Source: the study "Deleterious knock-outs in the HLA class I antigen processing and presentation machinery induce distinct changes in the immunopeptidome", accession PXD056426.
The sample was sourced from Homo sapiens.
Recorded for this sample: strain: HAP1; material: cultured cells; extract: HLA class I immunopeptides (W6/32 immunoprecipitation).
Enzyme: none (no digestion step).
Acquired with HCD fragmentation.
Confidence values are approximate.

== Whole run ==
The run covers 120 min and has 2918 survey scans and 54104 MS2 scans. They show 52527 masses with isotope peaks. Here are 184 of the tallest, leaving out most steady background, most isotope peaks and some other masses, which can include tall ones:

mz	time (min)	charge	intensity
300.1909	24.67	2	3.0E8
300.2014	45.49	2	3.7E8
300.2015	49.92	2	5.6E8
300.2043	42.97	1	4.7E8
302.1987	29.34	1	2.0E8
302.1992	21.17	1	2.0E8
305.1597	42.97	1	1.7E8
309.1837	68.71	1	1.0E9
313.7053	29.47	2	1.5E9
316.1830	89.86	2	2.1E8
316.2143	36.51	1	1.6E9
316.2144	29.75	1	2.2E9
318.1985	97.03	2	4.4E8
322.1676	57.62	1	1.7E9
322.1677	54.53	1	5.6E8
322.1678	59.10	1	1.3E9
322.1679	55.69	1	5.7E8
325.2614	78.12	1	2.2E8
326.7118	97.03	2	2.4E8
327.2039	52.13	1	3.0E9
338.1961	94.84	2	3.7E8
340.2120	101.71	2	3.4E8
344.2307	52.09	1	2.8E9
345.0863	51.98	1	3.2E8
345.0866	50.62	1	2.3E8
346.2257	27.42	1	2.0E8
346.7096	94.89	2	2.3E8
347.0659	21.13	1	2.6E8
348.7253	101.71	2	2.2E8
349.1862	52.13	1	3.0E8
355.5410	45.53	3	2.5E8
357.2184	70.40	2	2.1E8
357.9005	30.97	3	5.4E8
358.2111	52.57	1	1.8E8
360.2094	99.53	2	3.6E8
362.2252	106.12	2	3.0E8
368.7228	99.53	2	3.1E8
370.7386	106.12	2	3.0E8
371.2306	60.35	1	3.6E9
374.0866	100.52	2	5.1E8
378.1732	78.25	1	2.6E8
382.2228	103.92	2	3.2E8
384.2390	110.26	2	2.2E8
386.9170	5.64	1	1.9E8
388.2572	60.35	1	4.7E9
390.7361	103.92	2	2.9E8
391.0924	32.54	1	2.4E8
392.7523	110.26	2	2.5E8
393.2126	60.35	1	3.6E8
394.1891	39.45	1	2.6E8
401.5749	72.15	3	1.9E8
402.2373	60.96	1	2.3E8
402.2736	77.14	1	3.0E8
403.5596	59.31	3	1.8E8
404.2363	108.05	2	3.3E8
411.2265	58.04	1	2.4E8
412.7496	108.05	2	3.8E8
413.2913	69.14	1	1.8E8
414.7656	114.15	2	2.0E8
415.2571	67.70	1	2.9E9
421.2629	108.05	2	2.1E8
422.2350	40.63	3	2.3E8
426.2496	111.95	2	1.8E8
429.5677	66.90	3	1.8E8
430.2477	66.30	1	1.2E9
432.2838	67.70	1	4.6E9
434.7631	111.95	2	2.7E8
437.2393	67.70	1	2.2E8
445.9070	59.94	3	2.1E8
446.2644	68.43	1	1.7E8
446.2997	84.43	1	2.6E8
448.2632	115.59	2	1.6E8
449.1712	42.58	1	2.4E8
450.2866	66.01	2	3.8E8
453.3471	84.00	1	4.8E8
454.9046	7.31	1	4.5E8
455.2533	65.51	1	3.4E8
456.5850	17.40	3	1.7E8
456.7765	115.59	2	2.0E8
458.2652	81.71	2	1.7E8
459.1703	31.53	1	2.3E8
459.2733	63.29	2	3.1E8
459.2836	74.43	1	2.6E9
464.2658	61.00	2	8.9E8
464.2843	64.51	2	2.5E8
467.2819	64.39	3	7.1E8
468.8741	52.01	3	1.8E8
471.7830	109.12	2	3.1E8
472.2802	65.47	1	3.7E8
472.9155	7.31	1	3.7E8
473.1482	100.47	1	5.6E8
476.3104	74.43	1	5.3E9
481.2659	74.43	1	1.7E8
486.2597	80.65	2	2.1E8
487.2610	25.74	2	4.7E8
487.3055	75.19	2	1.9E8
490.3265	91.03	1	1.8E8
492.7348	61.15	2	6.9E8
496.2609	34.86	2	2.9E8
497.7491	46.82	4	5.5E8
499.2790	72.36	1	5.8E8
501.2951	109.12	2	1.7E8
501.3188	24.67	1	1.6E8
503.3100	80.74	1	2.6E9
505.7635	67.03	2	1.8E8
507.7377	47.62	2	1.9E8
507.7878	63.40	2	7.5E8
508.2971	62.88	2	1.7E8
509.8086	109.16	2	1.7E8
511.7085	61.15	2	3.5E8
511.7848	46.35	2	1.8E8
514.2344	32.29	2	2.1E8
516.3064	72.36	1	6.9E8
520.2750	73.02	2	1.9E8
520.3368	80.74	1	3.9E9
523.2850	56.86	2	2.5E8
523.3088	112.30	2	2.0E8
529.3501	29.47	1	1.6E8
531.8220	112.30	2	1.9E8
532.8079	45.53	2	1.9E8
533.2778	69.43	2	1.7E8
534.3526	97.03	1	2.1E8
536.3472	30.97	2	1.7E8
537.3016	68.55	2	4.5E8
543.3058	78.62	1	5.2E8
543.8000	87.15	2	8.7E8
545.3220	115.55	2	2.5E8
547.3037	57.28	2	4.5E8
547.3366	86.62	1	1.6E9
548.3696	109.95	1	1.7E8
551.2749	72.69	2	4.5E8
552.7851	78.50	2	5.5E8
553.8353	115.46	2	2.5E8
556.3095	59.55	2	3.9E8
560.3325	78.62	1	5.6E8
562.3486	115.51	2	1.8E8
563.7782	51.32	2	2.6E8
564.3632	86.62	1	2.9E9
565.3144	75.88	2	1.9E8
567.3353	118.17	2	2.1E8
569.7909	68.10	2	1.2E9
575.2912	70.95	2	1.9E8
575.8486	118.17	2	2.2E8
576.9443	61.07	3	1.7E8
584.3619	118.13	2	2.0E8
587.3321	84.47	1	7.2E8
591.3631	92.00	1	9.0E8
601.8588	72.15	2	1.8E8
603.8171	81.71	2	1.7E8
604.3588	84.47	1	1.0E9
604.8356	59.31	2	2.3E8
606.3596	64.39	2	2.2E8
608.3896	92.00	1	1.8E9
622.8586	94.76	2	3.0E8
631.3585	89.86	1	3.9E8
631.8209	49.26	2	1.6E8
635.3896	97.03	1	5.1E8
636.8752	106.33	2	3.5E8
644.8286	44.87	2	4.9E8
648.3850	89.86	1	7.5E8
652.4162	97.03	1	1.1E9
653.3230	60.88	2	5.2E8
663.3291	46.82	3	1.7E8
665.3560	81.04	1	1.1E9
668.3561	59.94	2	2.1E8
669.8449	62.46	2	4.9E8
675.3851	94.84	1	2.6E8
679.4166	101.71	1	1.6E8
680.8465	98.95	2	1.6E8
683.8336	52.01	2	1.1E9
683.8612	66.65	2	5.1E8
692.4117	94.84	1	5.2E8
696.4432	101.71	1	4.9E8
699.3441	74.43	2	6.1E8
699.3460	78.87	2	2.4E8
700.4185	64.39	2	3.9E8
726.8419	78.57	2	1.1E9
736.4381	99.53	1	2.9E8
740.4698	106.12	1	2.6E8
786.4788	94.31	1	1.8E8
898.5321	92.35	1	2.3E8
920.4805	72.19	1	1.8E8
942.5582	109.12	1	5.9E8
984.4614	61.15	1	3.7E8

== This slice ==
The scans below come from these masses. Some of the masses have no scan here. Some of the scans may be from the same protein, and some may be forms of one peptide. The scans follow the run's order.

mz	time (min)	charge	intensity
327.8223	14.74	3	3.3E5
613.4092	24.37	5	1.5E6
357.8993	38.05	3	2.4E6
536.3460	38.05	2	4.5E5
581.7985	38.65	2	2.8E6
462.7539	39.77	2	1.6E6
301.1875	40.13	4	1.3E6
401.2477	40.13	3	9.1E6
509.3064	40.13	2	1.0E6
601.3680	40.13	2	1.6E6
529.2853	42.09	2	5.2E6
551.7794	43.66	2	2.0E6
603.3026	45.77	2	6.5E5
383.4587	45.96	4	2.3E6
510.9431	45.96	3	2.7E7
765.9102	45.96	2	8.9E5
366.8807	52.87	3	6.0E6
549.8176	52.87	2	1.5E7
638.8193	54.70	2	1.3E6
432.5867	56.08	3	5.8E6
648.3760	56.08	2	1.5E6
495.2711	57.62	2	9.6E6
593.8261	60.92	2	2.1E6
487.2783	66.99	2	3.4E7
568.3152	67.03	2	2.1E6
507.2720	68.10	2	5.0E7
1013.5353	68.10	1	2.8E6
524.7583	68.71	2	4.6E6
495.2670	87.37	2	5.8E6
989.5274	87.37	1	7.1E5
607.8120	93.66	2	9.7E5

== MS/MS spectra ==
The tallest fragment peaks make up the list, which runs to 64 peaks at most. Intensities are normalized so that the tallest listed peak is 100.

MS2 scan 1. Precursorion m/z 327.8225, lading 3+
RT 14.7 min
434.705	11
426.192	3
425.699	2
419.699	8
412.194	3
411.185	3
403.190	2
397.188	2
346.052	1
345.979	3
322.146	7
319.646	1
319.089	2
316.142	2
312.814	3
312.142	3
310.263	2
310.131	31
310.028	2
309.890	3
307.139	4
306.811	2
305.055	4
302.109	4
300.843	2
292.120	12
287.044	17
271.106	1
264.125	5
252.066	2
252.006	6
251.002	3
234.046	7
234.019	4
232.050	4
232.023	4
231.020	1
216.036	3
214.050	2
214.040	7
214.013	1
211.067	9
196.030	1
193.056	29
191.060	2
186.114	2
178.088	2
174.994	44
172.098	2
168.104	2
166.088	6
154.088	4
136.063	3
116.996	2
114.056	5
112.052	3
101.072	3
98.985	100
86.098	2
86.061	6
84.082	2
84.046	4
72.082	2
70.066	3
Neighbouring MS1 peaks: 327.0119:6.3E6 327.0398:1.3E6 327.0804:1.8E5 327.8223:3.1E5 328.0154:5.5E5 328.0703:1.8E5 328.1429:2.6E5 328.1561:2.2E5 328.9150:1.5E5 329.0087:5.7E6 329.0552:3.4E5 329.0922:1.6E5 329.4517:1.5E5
Candidate: no peptide assigned

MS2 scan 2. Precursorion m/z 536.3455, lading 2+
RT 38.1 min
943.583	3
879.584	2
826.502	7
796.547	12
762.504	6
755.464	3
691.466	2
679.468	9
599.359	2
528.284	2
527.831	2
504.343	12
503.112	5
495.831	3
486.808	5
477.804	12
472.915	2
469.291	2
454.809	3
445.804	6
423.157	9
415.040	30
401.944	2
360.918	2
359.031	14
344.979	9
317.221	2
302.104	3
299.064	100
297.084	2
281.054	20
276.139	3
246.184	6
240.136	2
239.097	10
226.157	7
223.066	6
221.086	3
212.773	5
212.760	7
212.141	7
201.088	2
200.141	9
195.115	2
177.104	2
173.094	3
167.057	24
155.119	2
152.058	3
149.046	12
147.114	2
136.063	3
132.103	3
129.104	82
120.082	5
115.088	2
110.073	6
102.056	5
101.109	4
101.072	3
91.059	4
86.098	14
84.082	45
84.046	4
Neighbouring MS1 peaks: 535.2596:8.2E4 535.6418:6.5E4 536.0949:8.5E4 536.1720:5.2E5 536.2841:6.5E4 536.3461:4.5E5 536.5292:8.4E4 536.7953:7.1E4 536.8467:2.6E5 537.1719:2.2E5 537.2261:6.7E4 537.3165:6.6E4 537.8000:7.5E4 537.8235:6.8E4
Candidate: KM[+15.9949]PRLIAKV
Probability: 0.90
Source protein: Eukaryotic translation initiation factor 5 (EIF5, P55010)
Annotation: immonium K-NH3 at 84.082, immonium L/I at 86.098, a1 at 101.109, b2-CH4SO at 212.141, y2 at 246.184, b2 at 276.139, y3 at 317.221, b8-NH3²⁺ at 469.291, b8²⁺ at 477.804, p-CH4SO²⁺ at 504.343, p-NH3²⁺ at 527.831, b6-CH4SO at 691.466, b6 at 755.464, b7-CH4SO at 762.504, y7 at 796.547, b7 at 826.502, y8-CH4SO at 879.584, y8 at 943.583

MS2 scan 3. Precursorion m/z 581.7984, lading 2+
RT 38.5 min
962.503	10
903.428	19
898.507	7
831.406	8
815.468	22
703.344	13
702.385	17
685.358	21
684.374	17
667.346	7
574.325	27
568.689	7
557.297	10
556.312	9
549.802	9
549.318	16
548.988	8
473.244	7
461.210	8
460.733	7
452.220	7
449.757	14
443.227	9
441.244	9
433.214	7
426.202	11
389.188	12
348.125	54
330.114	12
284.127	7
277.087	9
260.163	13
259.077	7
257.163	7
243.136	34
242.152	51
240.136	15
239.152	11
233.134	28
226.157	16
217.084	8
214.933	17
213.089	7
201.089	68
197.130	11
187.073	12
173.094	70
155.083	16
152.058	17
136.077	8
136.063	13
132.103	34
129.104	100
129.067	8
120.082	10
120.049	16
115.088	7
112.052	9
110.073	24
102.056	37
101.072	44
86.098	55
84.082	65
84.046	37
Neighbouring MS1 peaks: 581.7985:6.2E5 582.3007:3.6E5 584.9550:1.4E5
Candidate: AEM[+15.9949]IQKGEQL
Probability: 0.99
Source protein: Sphingomyelin phosphodiesterase 4 (SMPD4, Q9NXE4)
Annotation: immonium E-H2O at 84.046, immonium K-NH3 at 84.082, immonium L/I at 86.098, immonium Q at 101.072, immonium E at 102.056, y1 at 132.103, a2 at 173.094, internal GE at 187.073, b2 at 201.089, y2-H2O at 242.152, y2-NH3 at 243.136, internal QK at 257.163, internal EM[+15.9949]-H2O at 259.077, y2 at 260.163, internal EM[+15.9949] at 277.087, b3-CH4SO at 284.127, b3-H2O at 330.114, b3 at 348.125, internal M[+15.9949]IQ at 389.188, a4 at 433.214, internal QKGE at 443.227, b8²⁺ at 452.220, b4 at 461.210, y8-NH3²⁺ at 473.244, p-CH4SO²⁺ at 549.802, y5-H2O at 556.312, y5-NH3 at 557.297, y5 at 574.325, y6-H2O at 684.374, y6-NH3 at 685.358, y6 at 702.385, y7 at 815.468, y8-CH4SO at 898.507, b8 at 903.428, y8 at 962.503

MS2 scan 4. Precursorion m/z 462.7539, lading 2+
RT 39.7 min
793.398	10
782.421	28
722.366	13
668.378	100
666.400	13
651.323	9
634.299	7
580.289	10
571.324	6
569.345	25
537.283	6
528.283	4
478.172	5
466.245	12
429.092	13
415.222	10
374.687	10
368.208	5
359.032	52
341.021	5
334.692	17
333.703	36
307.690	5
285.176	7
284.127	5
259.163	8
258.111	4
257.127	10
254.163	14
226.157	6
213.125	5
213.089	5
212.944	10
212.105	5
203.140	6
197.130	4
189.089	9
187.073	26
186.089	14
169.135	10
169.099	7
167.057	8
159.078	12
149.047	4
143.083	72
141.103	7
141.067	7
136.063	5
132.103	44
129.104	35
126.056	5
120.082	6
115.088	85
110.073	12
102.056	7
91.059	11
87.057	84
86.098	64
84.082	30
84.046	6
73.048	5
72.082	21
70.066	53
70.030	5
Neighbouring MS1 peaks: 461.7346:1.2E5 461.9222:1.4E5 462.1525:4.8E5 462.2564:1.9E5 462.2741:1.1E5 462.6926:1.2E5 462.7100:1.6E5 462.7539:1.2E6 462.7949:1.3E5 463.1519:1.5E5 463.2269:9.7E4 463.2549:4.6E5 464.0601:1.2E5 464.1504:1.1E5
Candidate: AANPRPDAL
Probability: 0.99
Source protein: Insulin gene enhancer protein ISL-1 (ISL1, P61371) (or a close relative)
Annotation: immonium P at 70.066, immonium L/I at 86.098, immonium N at 87.057, a2 at 115.088, y1 at 132.103, b2 at 143.083, internal DA-CO at 159.078, internal AN at 186.089, internal DA at 187.073, y2 at 203.140, internal NP at 212.105, internal PD at 213.089, internal PR at 254.163, b3 at 257.127, internal PDA at 284.127, y6²⁺ at 334.692, internal NPR at 368.208, y4 at 415.222, internal PRPD at 466.245, internal PRPDA at 537.283, y5 at 571.324, y6 at 668.378, b7 at 722.366, y7 at 782.421, b8 at 793.398

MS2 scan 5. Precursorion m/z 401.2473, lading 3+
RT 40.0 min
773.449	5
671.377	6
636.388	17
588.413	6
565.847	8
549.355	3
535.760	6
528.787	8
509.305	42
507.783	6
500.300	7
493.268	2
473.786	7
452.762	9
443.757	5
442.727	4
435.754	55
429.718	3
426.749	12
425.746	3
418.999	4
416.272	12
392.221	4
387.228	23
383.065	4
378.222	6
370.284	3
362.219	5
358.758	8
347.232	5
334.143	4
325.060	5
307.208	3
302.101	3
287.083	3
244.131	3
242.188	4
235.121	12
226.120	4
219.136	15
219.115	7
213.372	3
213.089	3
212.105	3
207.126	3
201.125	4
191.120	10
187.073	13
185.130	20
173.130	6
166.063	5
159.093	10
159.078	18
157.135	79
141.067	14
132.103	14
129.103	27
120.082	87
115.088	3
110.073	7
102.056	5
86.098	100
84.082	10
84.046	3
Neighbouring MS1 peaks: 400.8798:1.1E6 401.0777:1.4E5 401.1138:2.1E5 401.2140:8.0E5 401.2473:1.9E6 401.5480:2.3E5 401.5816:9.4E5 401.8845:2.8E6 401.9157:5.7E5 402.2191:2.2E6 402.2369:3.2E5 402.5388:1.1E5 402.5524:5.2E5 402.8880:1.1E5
Candidate: ALADDKKLKSI
Probability: 0.99
Source protein: Core histone macro-H2A.1 (MACROH2A1, O75367)
Annotation: immonium K-NH3 at 84.082, immonium L/I at 86.098, y1 at 132.103, a2 at 157.135, internal AD-CO at 159.078, b2 at 185.130, internal AD at 187.073, y2-H2O at 201.125, y2 at 219.136, internal KL at 242.188, internal DK at 244.131, internal ADD at 302.101, y3 at 347.232, y6²⁺ at 358.758, internal KKL at 370.284, y7²⁺ at 416.272, y8²⁺ at 473.786, y9-H2O²⁺ at 500.300, y9²⁺ at 509.305, y10²⁺ at 565.847, y5 at 588.413
Likely also present: FADPHSKRVF, 3+, precursor 401.88. Ions: b2 at 219.115, b3 at 334.143, y4 at 549.355, y5 at 636.388, y6 at 773.449

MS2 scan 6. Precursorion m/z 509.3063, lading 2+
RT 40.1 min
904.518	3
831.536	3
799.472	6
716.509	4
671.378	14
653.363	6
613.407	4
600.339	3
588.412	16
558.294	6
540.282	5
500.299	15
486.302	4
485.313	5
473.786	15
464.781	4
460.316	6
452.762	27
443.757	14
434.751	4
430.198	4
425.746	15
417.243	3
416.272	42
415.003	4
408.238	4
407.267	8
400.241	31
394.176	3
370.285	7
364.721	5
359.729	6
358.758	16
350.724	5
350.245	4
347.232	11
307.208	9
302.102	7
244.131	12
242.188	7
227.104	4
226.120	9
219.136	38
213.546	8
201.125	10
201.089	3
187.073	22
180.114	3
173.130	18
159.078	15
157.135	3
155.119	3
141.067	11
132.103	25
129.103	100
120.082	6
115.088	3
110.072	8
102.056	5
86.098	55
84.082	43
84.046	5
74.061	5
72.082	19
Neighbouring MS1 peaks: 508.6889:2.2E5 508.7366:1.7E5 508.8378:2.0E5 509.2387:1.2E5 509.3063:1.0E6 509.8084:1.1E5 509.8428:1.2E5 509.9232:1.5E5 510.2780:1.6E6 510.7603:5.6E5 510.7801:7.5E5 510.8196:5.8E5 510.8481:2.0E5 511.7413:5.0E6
Compared with scan 5, this peptide measures about 184.12 Da lighter. Shared peaks include that scan's y1, y2, y3, y5, y6²⁺, y7²⁺ and y8²⁺.
Candidate: ADDKKLKSI
Probability: 0.99
Source protein: Core histone macro-H2A.1 (MACROH2A1, O75367)
Annotation: immonium K-NH3 at 84.082, immonium L/I at 86.098, y1 at 132.103, a2 at 159.078, b2 at 187.073, y2-H2O at 201.125, y2 at 219.136, internal KL at 242.188, internal DK at 244.131, b3 at 302.102, y3 at 347.232, y6-NH3²⁺ at 350.245, y6²⁺ at 358.758, internal KKL at 370.285, b7²⁺ at 400.241, y7-H2O²⁺ at 407.267, y7²⁺ at 416.272, b4 at 430.198, b8-H2O²⁺ at 434.751, b8²⁺ at 443.757, y4 at 460.316, y8-H2O²⁺ at 464.781, y8²⁺ at 473.786, internal DKKL at 485.313, p-H2O²⁺ at 500.299, b5-H2O at 540.282, b5 at 558.294, y5 at 588.412, b6-H2O at 653.363, b6 at 671.378, y6 at 716.509, b7 at 799.472, y7 at 831.536

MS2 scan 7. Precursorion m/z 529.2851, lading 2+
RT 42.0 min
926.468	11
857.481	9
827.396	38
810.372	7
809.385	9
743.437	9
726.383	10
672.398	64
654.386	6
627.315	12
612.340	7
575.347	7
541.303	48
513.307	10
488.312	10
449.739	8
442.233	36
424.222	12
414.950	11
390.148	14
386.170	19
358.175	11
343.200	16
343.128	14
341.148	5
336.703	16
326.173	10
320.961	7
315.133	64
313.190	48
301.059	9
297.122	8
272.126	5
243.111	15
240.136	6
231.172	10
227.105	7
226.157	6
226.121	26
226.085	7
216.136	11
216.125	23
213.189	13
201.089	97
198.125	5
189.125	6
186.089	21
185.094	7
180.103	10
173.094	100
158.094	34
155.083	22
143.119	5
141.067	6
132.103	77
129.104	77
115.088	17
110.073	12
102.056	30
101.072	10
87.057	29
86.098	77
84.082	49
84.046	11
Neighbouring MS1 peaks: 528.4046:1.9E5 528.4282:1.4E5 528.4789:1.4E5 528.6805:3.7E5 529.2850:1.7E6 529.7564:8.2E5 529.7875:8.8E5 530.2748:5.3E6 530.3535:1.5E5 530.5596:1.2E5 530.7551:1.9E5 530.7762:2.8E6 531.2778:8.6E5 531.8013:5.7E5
Candidate: AENAPSKEVL
Probability: 0.99
Source protein: Neutral amino acid transporter B(0) (SLC1A5, Q15758)
Annotation: immonium E-H2O at 84.046, immonium K-NH3 at 84.082, immonium L/I at 86.098, immonium N at 87.057, immonium E at 102.056, y1 at 132.103, internal NA-CO at 158.094, a2 at 173.094, internal PS at 185.094, internal NA at 186.089, internal SK-H2O at 198.125, b2 at 201.089, internal SK at 216.136, y2 at 231.172, b3-H2O at 297.122, internal PSK at 313.190, b3 at 315.133, y6²⁺ at 336.703, a4 at 358.175, b4 at 386.170, internal PSKE at 442.233, y4 at 488.312, internal PSKEV at 541.303, y5 at 575.347, y6-H2O at 654.386, y6 at 672.398, y7 at 743.437, b8-H2O at 809.385, b8-NH3 at 810.372, b8 at 827.396, y8 at 857.481, b9 at 926.468

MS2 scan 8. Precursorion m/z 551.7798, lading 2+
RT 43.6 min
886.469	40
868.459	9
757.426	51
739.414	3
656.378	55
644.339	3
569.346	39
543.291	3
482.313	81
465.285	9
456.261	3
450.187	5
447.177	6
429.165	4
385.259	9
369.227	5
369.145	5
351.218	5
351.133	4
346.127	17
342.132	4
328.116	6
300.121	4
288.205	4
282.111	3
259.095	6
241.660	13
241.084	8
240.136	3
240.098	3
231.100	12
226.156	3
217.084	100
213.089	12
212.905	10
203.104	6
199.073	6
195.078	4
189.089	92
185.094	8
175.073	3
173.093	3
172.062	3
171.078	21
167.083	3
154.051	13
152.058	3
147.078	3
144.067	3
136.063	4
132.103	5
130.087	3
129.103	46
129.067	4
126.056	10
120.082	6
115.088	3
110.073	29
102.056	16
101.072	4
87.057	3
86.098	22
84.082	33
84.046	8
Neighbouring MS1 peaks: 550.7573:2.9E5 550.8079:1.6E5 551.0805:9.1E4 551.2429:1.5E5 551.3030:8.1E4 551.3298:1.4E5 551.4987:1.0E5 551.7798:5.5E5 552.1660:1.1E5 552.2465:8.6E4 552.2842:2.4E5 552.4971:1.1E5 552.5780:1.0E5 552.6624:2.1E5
Candidate: SEETSSPPRL
Probability: 0.99
Source protein: Transcriptional regulator ATRX (ATRX, P46100)
Annotation: immonium E-H2O at 84.046, immonium L/I at 86.098, immonium E at 102.056, y1 at 132.103, internal SS-CO at 147.078, internal SP-H2O at 167.083, internal SS at 175.073, internal SP at 185.094, a2 at 189.089, b2-H2O at 199.073, internal ET-CO at 203.104, internal ET-H2O at 213.089, b2 at 217.084, internal ET at 231.100, internal EE-H2O at 241.084, internal EE at 259.095, y2 at 288.205, b3-H2O at 328.116, b3 at 346.127, internal PPR at 351.218, y3 at 385.259, b4-H2O at 429.165, b4 at 447.177, y4-NH3 at 465.285, y4 at 482.313, y5 at 569.346, y6 at 656.378, y7-H2O at 739.414, y7 at 757.426, y8-H2O at 868.459, y8 at 886.469

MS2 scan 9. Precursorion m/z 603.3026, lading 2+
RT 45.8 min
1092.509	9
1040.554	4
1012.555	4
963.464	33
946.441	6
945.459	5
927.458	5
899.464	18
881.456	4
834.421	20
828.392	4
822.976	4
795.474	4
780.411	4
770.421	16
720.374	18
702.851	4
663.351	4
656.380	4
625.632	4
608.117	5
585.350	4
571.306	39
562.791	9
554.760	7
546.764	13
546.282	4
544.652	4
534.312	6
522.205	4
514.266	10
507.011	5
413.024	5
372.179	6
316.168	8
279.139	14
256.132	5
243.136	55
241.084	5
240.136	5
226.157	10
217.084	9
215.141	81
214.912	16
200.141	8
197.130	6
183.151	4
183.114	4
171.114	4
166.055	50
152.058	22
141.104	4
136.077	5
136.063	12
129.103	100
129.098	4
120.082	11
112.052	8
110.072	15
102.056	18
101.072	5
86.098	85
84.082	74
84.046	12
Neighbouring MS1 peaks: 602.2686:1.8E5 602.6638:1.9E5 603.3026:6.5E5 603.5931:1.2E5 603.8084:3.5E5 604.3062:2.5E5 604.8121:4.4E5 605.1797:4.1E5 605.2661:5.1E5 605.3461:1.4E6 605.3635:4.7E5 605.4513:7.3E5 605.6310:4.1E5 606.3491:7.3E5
Candidate: LEENGERVLM[+15.9949]
Probability: 0.99
Source protein: NudC domain-containing protein 3 (NUDCD3, Q8IVD9)
Annotation: immonium E-H2O at 84.046, immonium L/I at 86.098, immonium E at 102.056, y1 at 166.055, a2 at 215.141, b2 at 243.136, y2 at 279.139, b3 at 372.179, y4 at 534.312, p-CH4SO²⁺ at 571.306, y6-CH4SO at 656.380, y5 at 663.351, y6 at 720.374, y7-CH4SO at 770.421, b7 at 828.392, y7 at 834.421, a8 at 899.464, b8 at 927.458, y8-H2O at 945.459, y8-NH3 at 946.441, y8 at 963.464, a9 at 1012.555, b9 at 1040.554, y9 at 1092.509

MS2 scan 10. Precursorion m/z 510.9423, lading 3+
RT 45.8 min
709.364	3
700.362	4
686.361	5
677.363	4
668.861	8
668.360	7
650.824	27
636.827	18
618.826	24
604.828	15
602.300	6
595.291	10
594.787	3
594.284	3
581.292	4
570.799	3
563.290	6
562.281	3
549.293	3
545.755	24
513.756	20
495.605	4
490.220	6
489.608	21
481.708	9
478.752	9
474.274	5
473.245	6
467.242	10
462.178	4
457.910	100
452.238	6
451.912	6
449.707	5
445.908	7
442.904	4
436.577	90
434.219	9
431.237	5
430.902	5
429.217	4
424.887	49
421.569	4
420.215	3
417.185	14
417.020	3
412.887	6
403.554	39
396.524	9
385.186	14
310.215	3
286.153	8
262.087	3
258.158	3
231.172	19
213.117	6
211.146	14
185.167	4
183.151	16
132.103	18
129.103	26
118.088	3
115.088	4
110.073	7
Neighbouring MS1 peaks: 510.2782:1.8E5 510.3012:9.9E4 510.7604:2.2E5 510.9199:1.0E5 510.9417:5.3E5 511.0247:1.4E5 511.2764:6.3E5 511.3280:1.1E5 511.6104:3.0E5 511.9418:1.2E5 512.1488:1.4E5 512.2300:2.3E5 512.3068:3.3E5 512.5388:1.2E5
Candidate: REM[+15.9949]REDEKPLVL
Probability: 0.99
Source protein: Probable N-acetyltransferase 14 (NAT14, Q8WUY8)
Annotation: y1 at 132.103, y2 at 231.172, a2 at 258.158, b2 at 286.153, b6²⁺ at 417.185, b7²⁺ at 481.708, p-CH4SO³⁺ at 489.608, b8²⁺ at 545.755, b9²⁺ at 594.284, b9²⁺ M+1 at 594.787, b10²⁺ at 650.824, b11²⁺ at 700.362

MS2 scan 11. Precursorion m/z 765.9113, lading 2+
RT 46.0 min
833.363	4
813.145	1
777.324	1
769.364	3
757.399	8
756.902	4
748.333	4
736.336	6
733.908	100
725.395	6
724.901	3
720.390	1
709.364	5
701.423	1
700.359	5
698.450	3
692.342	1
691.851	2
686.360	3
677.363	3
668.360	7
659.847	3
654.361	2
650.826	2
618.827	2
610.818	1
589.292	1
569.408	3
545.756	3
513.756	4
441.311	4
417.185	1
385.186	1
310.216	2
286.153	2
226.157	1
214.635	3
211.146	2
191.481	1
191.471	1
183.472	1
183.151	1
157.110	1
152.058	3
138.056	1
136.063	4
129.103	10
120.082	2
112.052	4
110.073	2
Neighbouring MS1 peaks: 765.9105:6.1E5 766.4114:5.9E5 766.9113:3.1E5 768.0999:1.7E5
The same neutral mass as scan 10, in a different charge state and at about the same time. Shared peaks include scan 10's b2, b6²⁺, b8²⁺, b10²⁺ and b11²⁺.
Candidate: REM[+15.9949]REDEKPLVL
Probability: 0.99
Source protein: Probable N-acetyltransferase 14 (NAT14, Q8WUY8)
Annotation: b2 at 286.153, b6²⁺ at 417.185, y4 at 441.311, b8²⁺ at 545.756, y5 at 569.408, b4 at 589.292, b10²⁺ at 650.826, b11-NH3²⁺ at 691.851, b11-NH3²⁺ M+1 at 692.342, y6 at 698.450, b11²⁺ at 700.359, p-CH4SO²⁺ at 733.908, p-H2O²⁺ at 756.902, p-NH3²⁺ at 757.399, b6-CH4SO at 769.364, b6 at 833.363

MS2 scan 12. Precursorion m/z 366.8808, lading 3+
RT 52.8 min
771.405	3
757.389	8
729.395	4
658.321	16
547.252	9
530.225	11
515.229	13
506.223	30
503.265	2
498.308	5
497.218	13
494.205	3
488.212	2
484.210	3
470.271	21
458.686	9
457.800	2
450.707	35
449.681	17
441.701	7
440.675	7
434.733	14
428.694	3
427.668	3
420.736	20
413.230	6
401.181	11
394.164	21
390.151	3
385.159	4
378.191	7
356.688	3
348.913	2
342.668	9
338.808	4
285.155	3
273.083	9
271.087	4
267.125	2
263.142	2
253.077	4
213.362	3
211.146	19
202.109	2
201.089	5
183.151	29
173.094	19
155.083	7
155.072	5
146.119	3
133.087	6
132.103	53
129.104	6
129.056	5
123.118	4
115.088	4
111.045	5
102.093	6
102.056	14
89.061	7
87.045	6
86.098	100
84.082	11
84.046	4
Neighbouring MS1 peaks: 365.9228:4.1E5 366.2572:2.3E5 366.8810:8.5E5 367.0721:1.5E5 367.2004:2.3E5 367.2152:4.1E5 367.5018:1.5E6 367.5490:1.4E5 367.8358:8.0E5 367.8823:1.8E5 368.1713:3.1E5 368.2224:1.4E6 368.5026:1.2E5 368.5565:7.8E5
Compared with scan 10, the neutral mass is about 432.18 Da lighter. The peaks in common include scan 10's y1. Shifted by that mass, divided by the ion's charge: scan 10's b9²⁺ to 378.191 (b6²⁺ here), b10²⁺ to 434.733 (b7²⁺ here).
Candidate: REDEKPLVL
Probability: 0.99
Source protein: Probable N-acetyltransferase 14 (NAT14, Q8WUY8)
Annotation: immonium E-H2O at 84.046, immonium K-NH3 at 84.082, immonium L/I at 86.098, immonium E at 102.056, y1 at 132.103, b6²⁺ at 378.191, b3 at 401.181, b7²⁺ at 434.733, b4 at 530.225, b5 at 658.321

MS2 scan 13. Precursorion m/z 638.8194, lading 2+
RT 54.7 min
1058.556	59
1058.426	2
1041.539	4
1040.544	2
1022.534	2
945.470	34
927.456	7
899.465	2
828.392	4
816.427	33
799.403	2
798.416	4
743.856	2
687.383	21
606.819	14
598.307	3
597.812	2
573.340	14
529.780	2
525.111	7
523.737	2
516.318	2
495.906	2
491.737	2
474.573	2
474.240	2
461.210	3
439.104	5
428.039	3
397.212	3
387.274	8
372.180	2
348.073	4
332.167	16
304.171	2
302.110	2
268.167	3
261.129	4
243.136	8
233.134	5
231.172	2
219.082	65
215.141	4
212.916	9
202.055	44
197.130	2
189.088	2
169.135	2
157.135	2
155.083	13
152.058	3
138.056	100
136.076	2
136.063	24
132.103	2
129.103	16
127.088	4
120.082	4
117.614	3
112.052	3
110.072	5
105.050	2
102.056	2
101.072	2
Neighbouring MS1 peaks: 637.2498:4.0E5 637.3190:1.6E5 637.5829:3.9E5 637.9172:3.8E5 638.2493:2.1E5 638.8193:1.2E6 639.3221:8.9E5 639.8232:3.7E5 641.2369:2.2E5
Candidate: AM[+15.9949]LEENGERVL
Probability: 0.99
Source protein: NudC domain-containing protein 3 (NUDCD3, Q8IVD9)
Annotation: immonium E at 102.056, y1 at 132.103, b2-CH4SO at 155.083, internal LE-CO at 215.141, b2 at 219.082, y2 at 231.172, internal M[+15.9949]L-CO at 233.134, internal LE at 243.136, internal M[+15.9949]L at 261.129, b3-CH4SO at 268.167, a3 at 304.171, b3 at 332.167, internal LEE at 372.180, y3 at 387.274, b4-CH4SO at 397.212, b4 at 461.210, y4 at 516.318, b9²⁺ at 523.737, y9²⁺ at 529.780, y5 at 573.340, p-CH4SO²⁺ at 606.819, y6 at 687.383, y7-H2O at 798.416, y7-NH3 at 799.403, y7 at 816.427, y8-H2O at 927.456, y8 at 945.470, y9-H2O at 1040.544, y9 at 1058.556

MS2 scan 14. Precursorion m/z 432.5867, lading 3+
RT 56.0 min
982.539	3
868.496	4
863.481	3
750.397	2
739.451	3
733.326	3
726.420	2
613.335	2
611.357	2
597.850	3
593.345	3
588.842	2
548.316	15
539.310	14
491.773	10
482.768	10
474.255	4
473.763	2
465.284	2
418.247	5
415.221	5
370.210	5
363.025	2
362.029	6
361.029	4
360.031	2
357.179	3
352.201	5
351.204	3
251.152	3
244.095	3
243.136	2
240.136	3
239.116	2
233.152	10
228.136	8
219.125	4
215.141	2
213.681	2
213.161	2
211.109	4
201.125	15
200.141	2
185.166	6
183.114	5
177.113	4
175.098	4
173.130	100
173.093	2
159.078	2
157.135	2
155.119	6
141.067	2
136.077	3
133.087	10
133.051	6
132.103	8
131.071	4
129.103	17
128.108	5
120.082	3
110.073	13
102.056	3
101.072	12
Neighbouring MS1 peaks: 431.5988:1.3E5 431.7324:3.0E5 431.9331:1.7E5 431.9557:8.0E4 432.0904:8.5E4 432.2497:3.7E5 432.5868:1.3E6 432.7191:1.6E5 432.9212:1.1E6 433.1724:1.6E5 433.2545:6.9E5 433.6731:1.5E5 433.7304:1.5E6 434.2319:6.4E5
Candidate: TVLNEKQLHTL
Probability: 0.99
Source protein: Insulin gene enhancer protein ISL-1 (ISL1, P61371) (or a close relative)
Annotation: immonium Q at 101.072, immonium E at 102.056, immonium H at 110.073, y1 at 132.103, a2 at 173.130, b2-H2O at 183.114, internal VL-CO at 185.166, internal LN-CO at 200.141, b2 at 201.125, internal VL at 213.161, y2-H2O at 215.141, internal LN at 228.136, y2 at 233.152, internal HT at 239.116, internal NE at 244.095, internal LH at 251.152, y3-H2O at 352.201, internal LNE at 357.179, y3 at 370.210, y4-H2O at 465.284, y8-H2O²⁺ at 482.768, y8²⁺ at 491.773, y9-H2O²⁺ at 539.310, y9²⁺ at 548.316, y10-H2O²⁺ at 588.842, y5-H2O at 593.345, y10²⁺ at 597.850, y5 at 611.357, y6 at 739.451, y7 at 868.496, y8 at 982.539

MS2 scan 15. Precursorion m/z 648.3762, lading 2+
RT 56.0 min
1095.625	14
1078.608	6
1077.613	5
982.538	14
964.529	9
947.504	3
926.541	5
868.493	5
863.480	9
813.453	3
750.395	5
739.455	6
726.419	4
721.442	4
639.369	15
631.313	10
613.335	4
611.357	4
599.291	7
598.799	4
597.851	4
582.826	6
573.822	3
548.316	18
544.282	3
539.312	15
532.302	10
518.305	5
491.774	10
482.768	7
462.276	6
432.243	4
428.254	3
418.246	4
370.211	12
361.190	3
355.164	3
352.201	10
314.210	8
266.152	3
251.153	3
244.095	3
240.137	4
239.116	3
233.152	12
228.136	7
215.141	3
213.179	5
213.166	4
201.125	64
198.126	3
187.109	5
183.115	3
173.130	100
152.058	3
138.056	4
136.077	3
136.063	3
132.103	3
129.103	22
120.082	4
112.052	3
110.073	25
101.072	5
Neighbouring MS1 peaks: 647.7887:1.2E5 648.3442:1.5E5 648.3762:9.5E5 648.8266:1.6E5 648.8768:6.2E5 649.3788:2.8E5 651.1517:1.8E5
Same neutral mass as scan 14, in a different charge state and at about the same time. Recurring here: scan 14's y3, y5, y6, y7, y8, y8²⁺, y9²⁺ and y10²⁺.
Candidate: TVLNEKQLHTL
Probability: 0.99
Source protein: Insulin gene enhancer protein ISL-1 (ISL1, P61371) (or a close relative)
Annotation: immonium Q at 101.072, immonium H at 110.073, y1 at 132.103, a2 at 173.130, b2-H2O at 183.115, b2 at 201.125, internal VL at 213.166, y2-H2O at 215.141, internal LN at 228.136, y2 at 233.152, internal HT at 239.116, internal NE at 244.095, internal LH at 251.153, b3 at 314.210, y3-H2O at 352.201, y3 at 370.211, b4 at 428.254, y8-H2O²⁺ at 482.768, y8²⁺ at 491.774, b9²⁺ at 532.302, y9-H2O²⁺ at 539.312, y9²⁺ at 548.316, b10-H2O²⁺ at 573.822, b10²⁺ at 582.826, y10²⁺ at 597.851, y5 at 611.357, p-H2O²⁺ at 639.369, y6-H2O at 721.442, y6 at 739.455, b7 at 813.453, y7 at 868.493, b8 at 926.541, y8-H2O at 964.529, y8 at 982.538, y9-H2O at 1077.613, y9-NH3 at 1078.608, y9 at 1095.625

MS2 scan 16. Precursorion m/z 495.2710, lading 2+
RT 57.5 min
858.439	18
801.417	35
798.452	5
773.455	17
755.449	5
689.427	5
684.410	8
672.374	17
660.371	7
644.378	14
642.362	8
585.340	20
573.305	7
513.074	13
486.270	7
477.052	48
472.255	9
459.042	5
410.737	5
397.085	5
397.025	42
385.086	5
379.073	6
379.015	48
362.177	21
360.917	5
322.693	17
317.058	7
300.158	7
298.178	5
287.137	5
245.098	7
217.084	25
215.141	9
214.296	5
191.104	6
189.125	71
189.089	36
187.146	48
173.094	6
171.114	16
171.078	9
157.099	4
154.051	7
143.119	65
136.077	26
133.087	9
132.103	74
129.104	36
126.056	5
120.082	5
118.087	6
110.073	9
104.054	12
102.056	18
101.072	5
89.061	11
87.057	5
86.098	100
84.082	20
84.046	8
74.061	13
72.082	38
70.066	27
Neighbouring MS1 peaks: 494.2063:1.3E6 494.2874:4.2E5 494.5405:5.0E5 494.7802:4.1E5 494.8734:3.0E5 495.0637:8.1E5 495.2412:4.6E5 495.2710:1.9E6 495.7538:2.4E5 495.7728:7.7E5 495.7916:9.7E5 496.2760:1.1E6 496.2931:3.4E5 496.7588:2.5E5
Candidate: SELRSVEGL
Probability: 0.99
Source protein: Clustered mitochondria protein homolog (CLUH, O75153)
Annotation: immonium V at 72.082, immonium E-H2O at 84.046, immonium L/I at 86.098, immonium E at 102.056, y1 at 132.103, y2-H2O at 171.114, a2 at 189.089, y2 at 189.125, b2 at 217.084, y3-H2O at 300.158, internal RSVE at 472.255, b4 at 486.270, b5 at 573.305, y6-H2O at 642.362, a6 at 644.378, y6 at 660.371, b6 at 672.374, y7-H2O at 755.449, y7 at 773.455, b7 at 801.417, b8 at 858.439

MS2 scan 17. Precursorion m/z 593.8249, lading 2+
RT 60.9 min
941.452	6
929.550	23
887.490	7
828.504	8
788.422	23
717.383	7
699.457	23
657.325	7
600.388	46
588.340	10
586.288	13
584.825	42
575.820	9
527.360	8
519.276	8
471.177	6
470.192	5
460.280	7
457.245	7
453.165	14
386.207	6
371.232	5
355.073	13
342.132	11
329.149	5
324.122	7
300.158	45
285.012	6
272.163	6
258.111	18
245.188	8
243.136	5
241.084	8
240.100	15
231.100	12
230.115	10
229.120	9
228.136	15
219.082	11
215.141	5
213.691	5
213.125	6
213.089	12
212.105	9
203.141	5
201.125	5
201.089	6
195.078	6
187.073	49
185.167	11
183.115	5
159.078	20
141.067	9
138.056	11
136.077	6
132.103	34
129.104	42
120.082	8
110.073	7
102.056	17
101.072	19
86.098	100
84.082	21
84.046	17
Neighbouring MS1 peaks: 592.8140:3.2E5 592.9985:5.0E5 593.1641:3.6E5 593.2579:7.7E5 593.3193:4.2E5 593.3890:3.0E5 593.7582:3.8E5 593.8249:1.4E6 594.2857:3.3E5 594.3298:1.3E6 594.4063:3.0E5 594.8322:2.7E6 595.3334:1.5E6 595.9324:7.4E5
Candidate: GELVAEGAKEAL
Probability: 0.99
Source protein: Dihydropyrimidinase-related protein 5 (DPYSL5, Q9BPU6)
Annotation: immonium E-H2O at 84.046, immonium K-NH3 at 84.082, immonium L/I at 86.098, immonium E at 102.056, y1 at 132.103, a2 at 159.078, b2 at 187.073, y2 at 203.141, internal AEG-H2O at 240.100, internal AEG at 258.111, a3 at 272.163, b3 at 300.158, internal AEGA at 329.149, internal EGAK at 386.207, y4 at 460.280, b11-H2O²⁺ at 519.276, y6 at 588.340, y7 at 717.383, y8 at 788.422, y9 at 887.490

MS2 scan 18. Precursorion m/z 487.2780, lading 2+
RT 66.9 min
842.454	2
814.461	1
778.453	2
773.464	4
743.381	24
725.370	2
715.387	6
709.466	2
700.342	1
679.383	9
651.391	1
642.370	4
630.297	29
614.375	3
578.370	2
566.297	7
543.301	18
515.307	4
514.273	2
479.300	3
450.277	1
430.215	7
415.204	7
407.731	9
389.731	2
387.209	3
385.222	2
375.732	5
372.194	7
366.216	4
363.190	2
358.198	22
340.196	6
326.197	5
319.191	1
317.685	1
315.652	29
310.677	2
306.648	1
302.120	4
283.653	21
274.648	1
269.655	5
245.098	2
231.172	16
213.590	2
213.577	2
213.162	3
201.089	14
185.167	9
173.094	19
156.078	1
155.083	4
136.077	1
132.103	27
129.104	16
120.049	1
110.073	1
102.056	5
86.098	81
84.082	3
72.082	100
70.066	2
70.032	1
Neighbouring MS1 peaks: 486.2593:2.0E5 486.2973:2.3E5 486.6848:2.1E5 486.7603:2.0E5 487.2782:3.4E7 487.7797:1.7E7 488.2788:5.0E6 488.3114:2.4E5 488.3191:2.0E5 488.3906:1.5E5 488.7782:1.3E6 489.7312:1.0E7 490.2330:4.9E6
Candidate: AEKGPM[+15.9949]IVL
Probability: 0.99
Source protein: Cell division control protein 6 homolog (CDC6, Q99741)
Annotation: immonium P at 70.066, immonium V at 72.082, immonium K-NH3 at 84.082, immonium L/I at 86.098, immonium E at 102.056, y1 at 132.103, internal GP at 155.083, a2 at 173.094, b2 at 201.089, y2-H2O at 213.162, y2 at 231.172, internal PM[+15.9949] at 245.098, internal GPM[+15.9949] at 302.120, b6-H2O²⁺ at 306.648, b6²⁺ at 315.652, b7-H2O²⁺ at 363.190, b7²⁺ at 372.194, internal GPM[+15.9949]I at 415.204, internal KGPM[+15.9949] at 430.215, b6-CH4SO at 566.297, b6 at 630.297, b7-CH4SO at 679.383, y7-CH4SO at 709.466, a7 at 715.387, b7-H2O at 725.370, b7 at 743.381, y7 at 773.464, b8-CH4SO at 778.453, a8 at 814.461, b8 at 842.454

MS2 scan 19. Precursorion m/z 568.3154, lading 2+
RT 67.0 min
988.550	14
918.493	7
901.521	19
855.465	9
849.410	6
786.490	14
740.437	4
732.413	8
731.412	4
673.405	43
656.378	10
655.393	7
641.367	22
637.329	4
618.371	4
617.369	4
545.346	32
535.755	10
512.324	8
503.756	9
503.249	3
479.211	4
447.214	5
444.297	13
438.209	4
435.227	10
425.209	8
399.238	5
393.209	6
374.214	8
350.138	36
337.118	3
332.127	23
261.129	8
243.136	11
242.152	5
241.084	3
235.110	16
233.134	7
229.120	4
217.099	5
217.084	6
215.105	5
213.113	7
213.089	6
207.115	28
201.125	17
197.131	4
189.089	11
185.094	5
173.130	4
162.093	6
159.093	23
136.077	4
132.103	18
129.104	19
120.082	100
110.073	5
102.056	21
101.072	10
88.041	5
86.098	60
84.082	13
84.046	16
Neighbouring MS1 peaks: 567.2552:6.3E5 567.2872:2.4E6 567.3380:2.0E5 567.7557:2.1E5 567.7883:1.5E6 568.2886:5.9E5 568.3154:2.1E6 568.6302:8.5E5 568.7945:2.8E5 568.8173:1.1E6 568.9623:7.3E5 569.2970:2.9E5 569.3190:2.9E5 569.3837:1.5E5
Candidate: FSDIQTGRVL
Probability: 0.99
Source protein: Pre-mRNA-processing factor 19 (PRPF19, Q9UMS4)
Annotation: immonium Q-NH3 at 84.046, immonium L/I at 86.098, immonium D at 88.041, immonium Q at 101.072, immonium F at 120.082, y1 at 132.103, internal DI-CO at 201.125, a2 at 207.115, b2-H2O at 217.099, internal DI at 229.120, b2 at 235.110, internal IQ at 242.152, b3-H2O at 332.127, b3 at 350.138, y4 at 444.297, y5 at 545.346, y6-H2O at 655.393, y6-NH3 at 656.378, y6 at 673.405, y7 at 786.490, y8 at 901.521, y9 at 988.550

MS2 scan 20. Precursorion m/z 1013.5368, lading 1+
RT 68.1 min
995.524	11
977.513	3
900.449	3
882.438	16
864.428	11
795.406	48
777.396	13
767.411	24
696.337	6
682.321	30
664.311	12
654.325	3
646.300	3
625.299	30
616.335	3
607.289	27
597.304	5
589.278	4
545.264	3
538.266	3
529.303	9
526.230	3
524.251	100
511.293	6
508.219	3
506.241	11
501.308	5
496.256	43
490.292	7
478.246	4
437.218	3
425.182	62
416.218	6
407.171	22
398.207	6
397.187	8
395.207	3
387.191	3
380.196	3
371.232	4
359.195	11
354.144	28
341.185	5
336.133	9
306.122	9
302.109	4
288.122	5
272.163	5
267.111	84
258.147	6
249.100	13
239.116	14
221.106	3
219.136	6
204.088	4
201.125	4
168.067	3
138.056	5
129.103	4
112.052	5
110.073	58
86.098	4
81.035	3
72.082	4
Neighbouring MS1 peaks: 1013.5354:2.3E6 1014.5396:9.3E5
Candidate: HESAVTGLSL
Probability: 0.99
Source protein: Pre-mRNA-processing factor 19 (PRPF19, Q9UMS4)
Annotation: immonium V at 72.082, immonium L/I at 86.098, immonium H at 110.073, y2-H2O at 201.125, y2 at 219.136, a2 at 239.116, internal SAV at 258.147, b2 at 267.111, internal AVT at 272.163, internal ESA at 288.122, b3 at 354.144, internal SAVT at 359.195, y4-H2O at 371.232, internal ESAV at 387.191, a4 at 397.187, b4 at 425.182, y5 at 490.292, a5 at 496.256, b5-H2O at 506.241, b5 at 524.251, a6 at 597.304, b6-H2O at 607.289, b6 at 625.299, a7 at 654.325, b7-H2O at 664.311, b7 at 682.321, a8 at 767.411, b8-H2O at 777.396, b8 at 795.406, b9-H2O at 864.428, b9 at 882.438, p-H2O at 995.524

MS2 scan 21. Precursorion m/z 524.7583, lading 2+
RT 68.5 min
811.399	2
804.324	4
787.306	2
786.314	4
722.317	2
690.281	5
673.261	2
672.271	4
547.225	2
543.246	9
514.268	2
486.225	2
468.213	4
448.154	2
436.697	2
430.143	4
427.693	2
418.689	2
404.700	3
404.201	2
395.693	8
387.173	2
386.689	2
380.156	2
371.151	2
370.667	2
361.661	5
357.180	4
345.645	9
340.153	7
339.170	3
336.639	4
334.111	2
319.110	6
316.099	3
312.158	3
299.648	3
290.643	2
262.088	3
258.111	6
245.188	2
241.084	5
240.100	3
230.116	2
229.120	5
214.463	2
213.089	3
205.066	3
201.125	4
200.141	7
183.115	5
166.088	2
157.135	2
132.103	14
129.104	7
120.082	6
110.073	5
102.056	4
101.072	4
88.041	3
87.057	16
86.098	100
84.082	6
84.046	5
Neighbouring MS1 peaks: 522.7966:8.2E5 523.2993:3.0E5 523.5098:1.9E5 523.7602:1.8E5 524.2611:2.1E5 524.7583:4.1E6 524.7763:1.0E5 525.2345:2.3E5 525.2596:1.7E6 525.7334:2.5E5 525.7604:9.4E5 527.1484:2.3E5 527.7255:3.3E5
Candidate: QEVEGM[+15.9949]NIL
Probability: 0.99
Source protein: Neutral amino acid transporter B(0) (SLC1A5, Q15758)
Annotation: immonium E-H2O at 84.046, immonium L/I at 86.098, immonium N at 87.057, a1 at 101.072, immonium E at 102.056, y1 at 132.103, internal EV-CO at 201.125, internal GM[+15.9949] at 205.066, internal EV at 229.120, a2 at 230.116, b2-H2O at 240.100, b2-NH3 at 241.084, y2 at 245.188, b2 at 258.111, internal M[+15.9949]N at 262.088, internal EGM[+15.9949]-H2O at 316.099, internal GM[+15.9949]N at 319.110, internal EGM[+15.9949] at 334.111, b3-H2O at 339.170, b3-NH3 at 340.153, b3 at 357.180, internal EGM[+15.9949]N at 448.154, b4-H2O at 468.213, b4 at 486.225, b5 at 543.246, b6-H2O at 672.271, b6-NH3 at 673.261, b6 at 690.281, b7-H2O at 786.314, b7-NH3 at 787.306, b7 at 804.324

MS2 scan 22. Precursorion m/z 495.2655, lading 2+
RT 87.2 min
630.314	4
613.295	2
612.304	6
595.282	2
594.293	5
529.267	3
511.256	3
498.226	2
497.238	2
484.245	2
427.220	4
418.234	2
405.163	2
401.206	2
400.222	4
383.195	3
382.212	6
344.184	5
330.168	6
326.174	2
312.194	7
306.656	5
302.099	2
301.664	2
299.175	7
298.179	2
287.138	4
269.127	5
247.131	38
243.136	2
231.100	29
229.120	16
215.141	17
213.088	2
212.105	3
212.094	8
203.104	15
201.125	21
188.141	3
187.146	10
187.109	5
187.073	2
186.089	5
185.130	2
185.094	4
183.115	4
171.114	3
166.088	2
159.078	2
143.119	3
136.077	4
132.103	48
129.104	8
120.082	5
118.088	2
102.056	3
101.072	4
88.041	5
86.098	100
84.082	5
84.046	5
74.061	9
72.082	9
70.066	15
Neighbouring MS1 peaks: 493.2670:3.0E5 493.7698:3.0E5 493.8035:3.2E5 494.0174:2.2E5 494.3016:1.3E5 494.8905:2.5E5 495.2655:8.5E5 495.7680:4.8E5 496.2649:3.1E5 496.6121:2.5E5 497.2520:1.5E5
Candidate: TEIGQTLDL
Probability: 0.99
Source protein: Farnesyl pyrophosphate synthase (FDPS, P14324)
Annotation: a1 at 74.061, immonium E-H2O at 84.046, immonium L/I at 86.098, immonium D at 88.041, immonium Q at 101.072, immonium E at 102.056, y1 at 132.103, internal IG-CO at 143.119, internal IG at 171.114, internal GQ at 186.089, internal TL-CO at 187.146, a2 at 203.104, b2-H2O at 213.088, internal TL at 215.141, y2-H2O at 229.120, b2 at 231.100, internal EI at 243.136, y2 at 247.131, internal GQT-H2O at 269.127, internal GQT at 287.138, internal IGQ at 299.175, b3-H2O at 326.174, internal TLD at 330.168, b3 at 344.184, b4-H2O at 383.195, internal IGQT at 400.222, b4 at 401.206, b5-H2O at 511.256, b5 at 529.267, b6-H2O at 612.304, b6 at 630.314

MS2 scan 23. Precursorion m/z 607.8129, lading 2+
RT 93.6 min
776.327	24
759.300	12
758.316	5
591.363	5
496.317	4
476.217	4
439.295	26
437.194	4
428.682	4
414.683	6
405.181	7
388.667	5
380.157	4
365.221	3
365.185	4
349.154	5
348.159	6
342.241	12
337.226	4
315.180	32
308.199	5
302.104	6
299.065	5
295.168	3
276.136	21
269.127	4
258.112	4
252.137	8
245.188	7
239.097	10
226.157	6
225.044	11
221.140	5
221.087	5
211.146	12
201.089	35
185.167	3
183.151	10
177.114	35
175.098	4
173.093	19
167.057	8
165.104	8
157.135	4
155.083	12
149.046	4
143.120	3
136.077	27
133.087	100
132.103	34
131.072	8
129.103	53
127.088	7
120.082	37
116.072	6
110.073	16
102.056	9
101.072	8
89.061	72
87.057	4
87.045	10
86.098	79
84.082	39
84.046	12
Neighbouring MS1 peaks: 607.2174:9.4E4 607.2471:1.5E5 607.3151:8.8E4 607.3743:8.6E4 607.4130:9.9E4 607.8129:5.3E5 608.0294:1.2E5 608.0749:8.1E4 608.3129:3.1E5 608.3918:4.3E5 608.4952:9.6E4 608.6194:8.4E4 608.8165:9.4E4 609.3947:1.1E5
Candidate: AEFQENGPPLL
Probability: 0.99
Source protein: Transcriptional activator Myb (MYB, P10242)
Annotation: immonium E-H2O at 84.046, immonium L/I at 86.098, immonium N at 87.057, immonium Q at 101.072, immonium E at 102.056, immonium F at 120.082, y1 at 132.103, a2 at 173.093, b2 at 201.089, y2 at 245.188, internal GPP at 252.137, internal NGP at 269.127, internal PPL at 308.199, y3 at 342.241, b3 at 348.159, internal GPPL at 365.221, internal EFQ at 405.181, y4 at 439.295, b4 at 476.217, y5 at 496.317, b7-H2O at 758.316, b7-NH3 at 759.300, b7 at 776.327

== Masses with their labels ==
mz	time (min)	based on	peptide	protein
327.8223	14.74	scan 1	not assigned	-
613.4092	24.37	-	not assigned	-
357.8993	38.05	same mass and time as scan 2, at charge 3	KM[+15.9949]PRLIAKV	EIF5
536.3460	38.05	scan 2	KM[+15.9949]PRLIAKV	EIF5
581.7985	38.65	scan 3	AEM[+15.9949]IQKGEQL	SMPD4
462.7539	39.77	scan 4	AANPRPDAL	ISL1 (or a close relative)
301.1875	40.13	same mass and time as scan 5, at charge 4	ALADDKKLKSI	MACROH2A1
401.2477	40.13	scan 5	ALADDKKLKSI	MACROH2A1
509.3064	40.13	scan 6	ADDKKLKSI	MACROH2A1
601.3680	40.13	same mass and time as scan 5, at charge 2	ALADDKKLKSI	MACROH2A1
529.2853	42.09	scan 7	AENAPSKEVL	SLC1A5
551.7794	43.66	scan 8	SEETSSPPRL	ATRX
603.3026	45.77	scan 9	LEENGERVLM[+15.9949]	NUDCD3
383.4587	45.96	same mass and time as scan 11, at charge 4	REM[+15.9949]REDEKPLVL	NAT14
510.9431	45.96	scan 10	REM[+15.9949]REDEKPLVL	NAT14
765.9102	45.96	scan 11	REM[+15.9949]REDEKPLVL	NAT14
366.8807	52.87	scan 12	REDEKPLVL	NAT14
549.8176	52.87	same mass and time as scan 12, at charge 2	REDEKPLVL	NAT14
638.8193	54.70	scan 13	AM[+15.9949]LEENGERVL	NUDCD3
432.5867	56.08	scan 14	TVLNEKQLHTL	ISL1 (or a close relative)
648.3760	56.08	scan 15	TVLNEKQLHTL	ISL1 (or a close relative)
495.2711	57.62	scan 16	SELRSVEGL	CLUH
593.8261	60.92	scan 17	GELVAEGAKEAL	DPYSL5
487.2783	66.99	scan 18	AEKGPM[+15.9949]IVL	CDC6
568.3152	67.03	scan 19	FSDIQTGRVL	PRPF19
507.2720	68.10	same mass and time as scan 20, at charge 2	HESAVTGLSL	PRPF19
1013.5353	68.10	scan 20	HESAVTGLSL	PRPF19
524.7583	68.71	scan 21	QEVEGM[+15.9949]NIL	SLC1A5
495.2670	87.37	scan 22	TEIGQTLDL	FDPS
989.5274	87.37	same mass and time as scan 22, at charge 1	TEIGQTLDL	FDPS
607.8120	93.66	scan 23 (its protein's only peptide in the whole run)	AEFQENGPPLL	MYB (rests on one peptide)

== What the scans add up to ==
- Scans 4, 14 and 15: 2 peptides of Insulin gene enhancer protein ISL-1 (ISL1, P61371). These scans cover residues 186-196 and 201-209 of its 349 residues. Each could also come from a close relative.
- Scans 5 and 6: 2 peptides of Core histone macro-H2A.1 (MACROH2A1, O75367). These scans cover residues 296-306 of its 369 residues.
- Scans 7 and 21: 2 peptides of Neutral amino acid transporter B(0) (SLC1A5, Q15758). These scans cover residues 172-181 and 224-232 of its 541 residues.
- Scans 9 and 13: 2 peptides of NudC domain-containing protein 3 (NUDCD3, Q8IVD9). These scans cover residues 227-238 of its 361 residues.
- Scans 10, 11 and 12: 2 peptides of Probable N-acetyltransferase 14 (NAT14, Q8WUY8). These scans cover residues 9-20 of its 206 residues.
- Scans 19 and 20: 2 peptides of Pre-mRNA-processing factor 19 (PRPF19, Q9UMS4). These scans cover residues 305-314 and 332-341 of its 504 residues.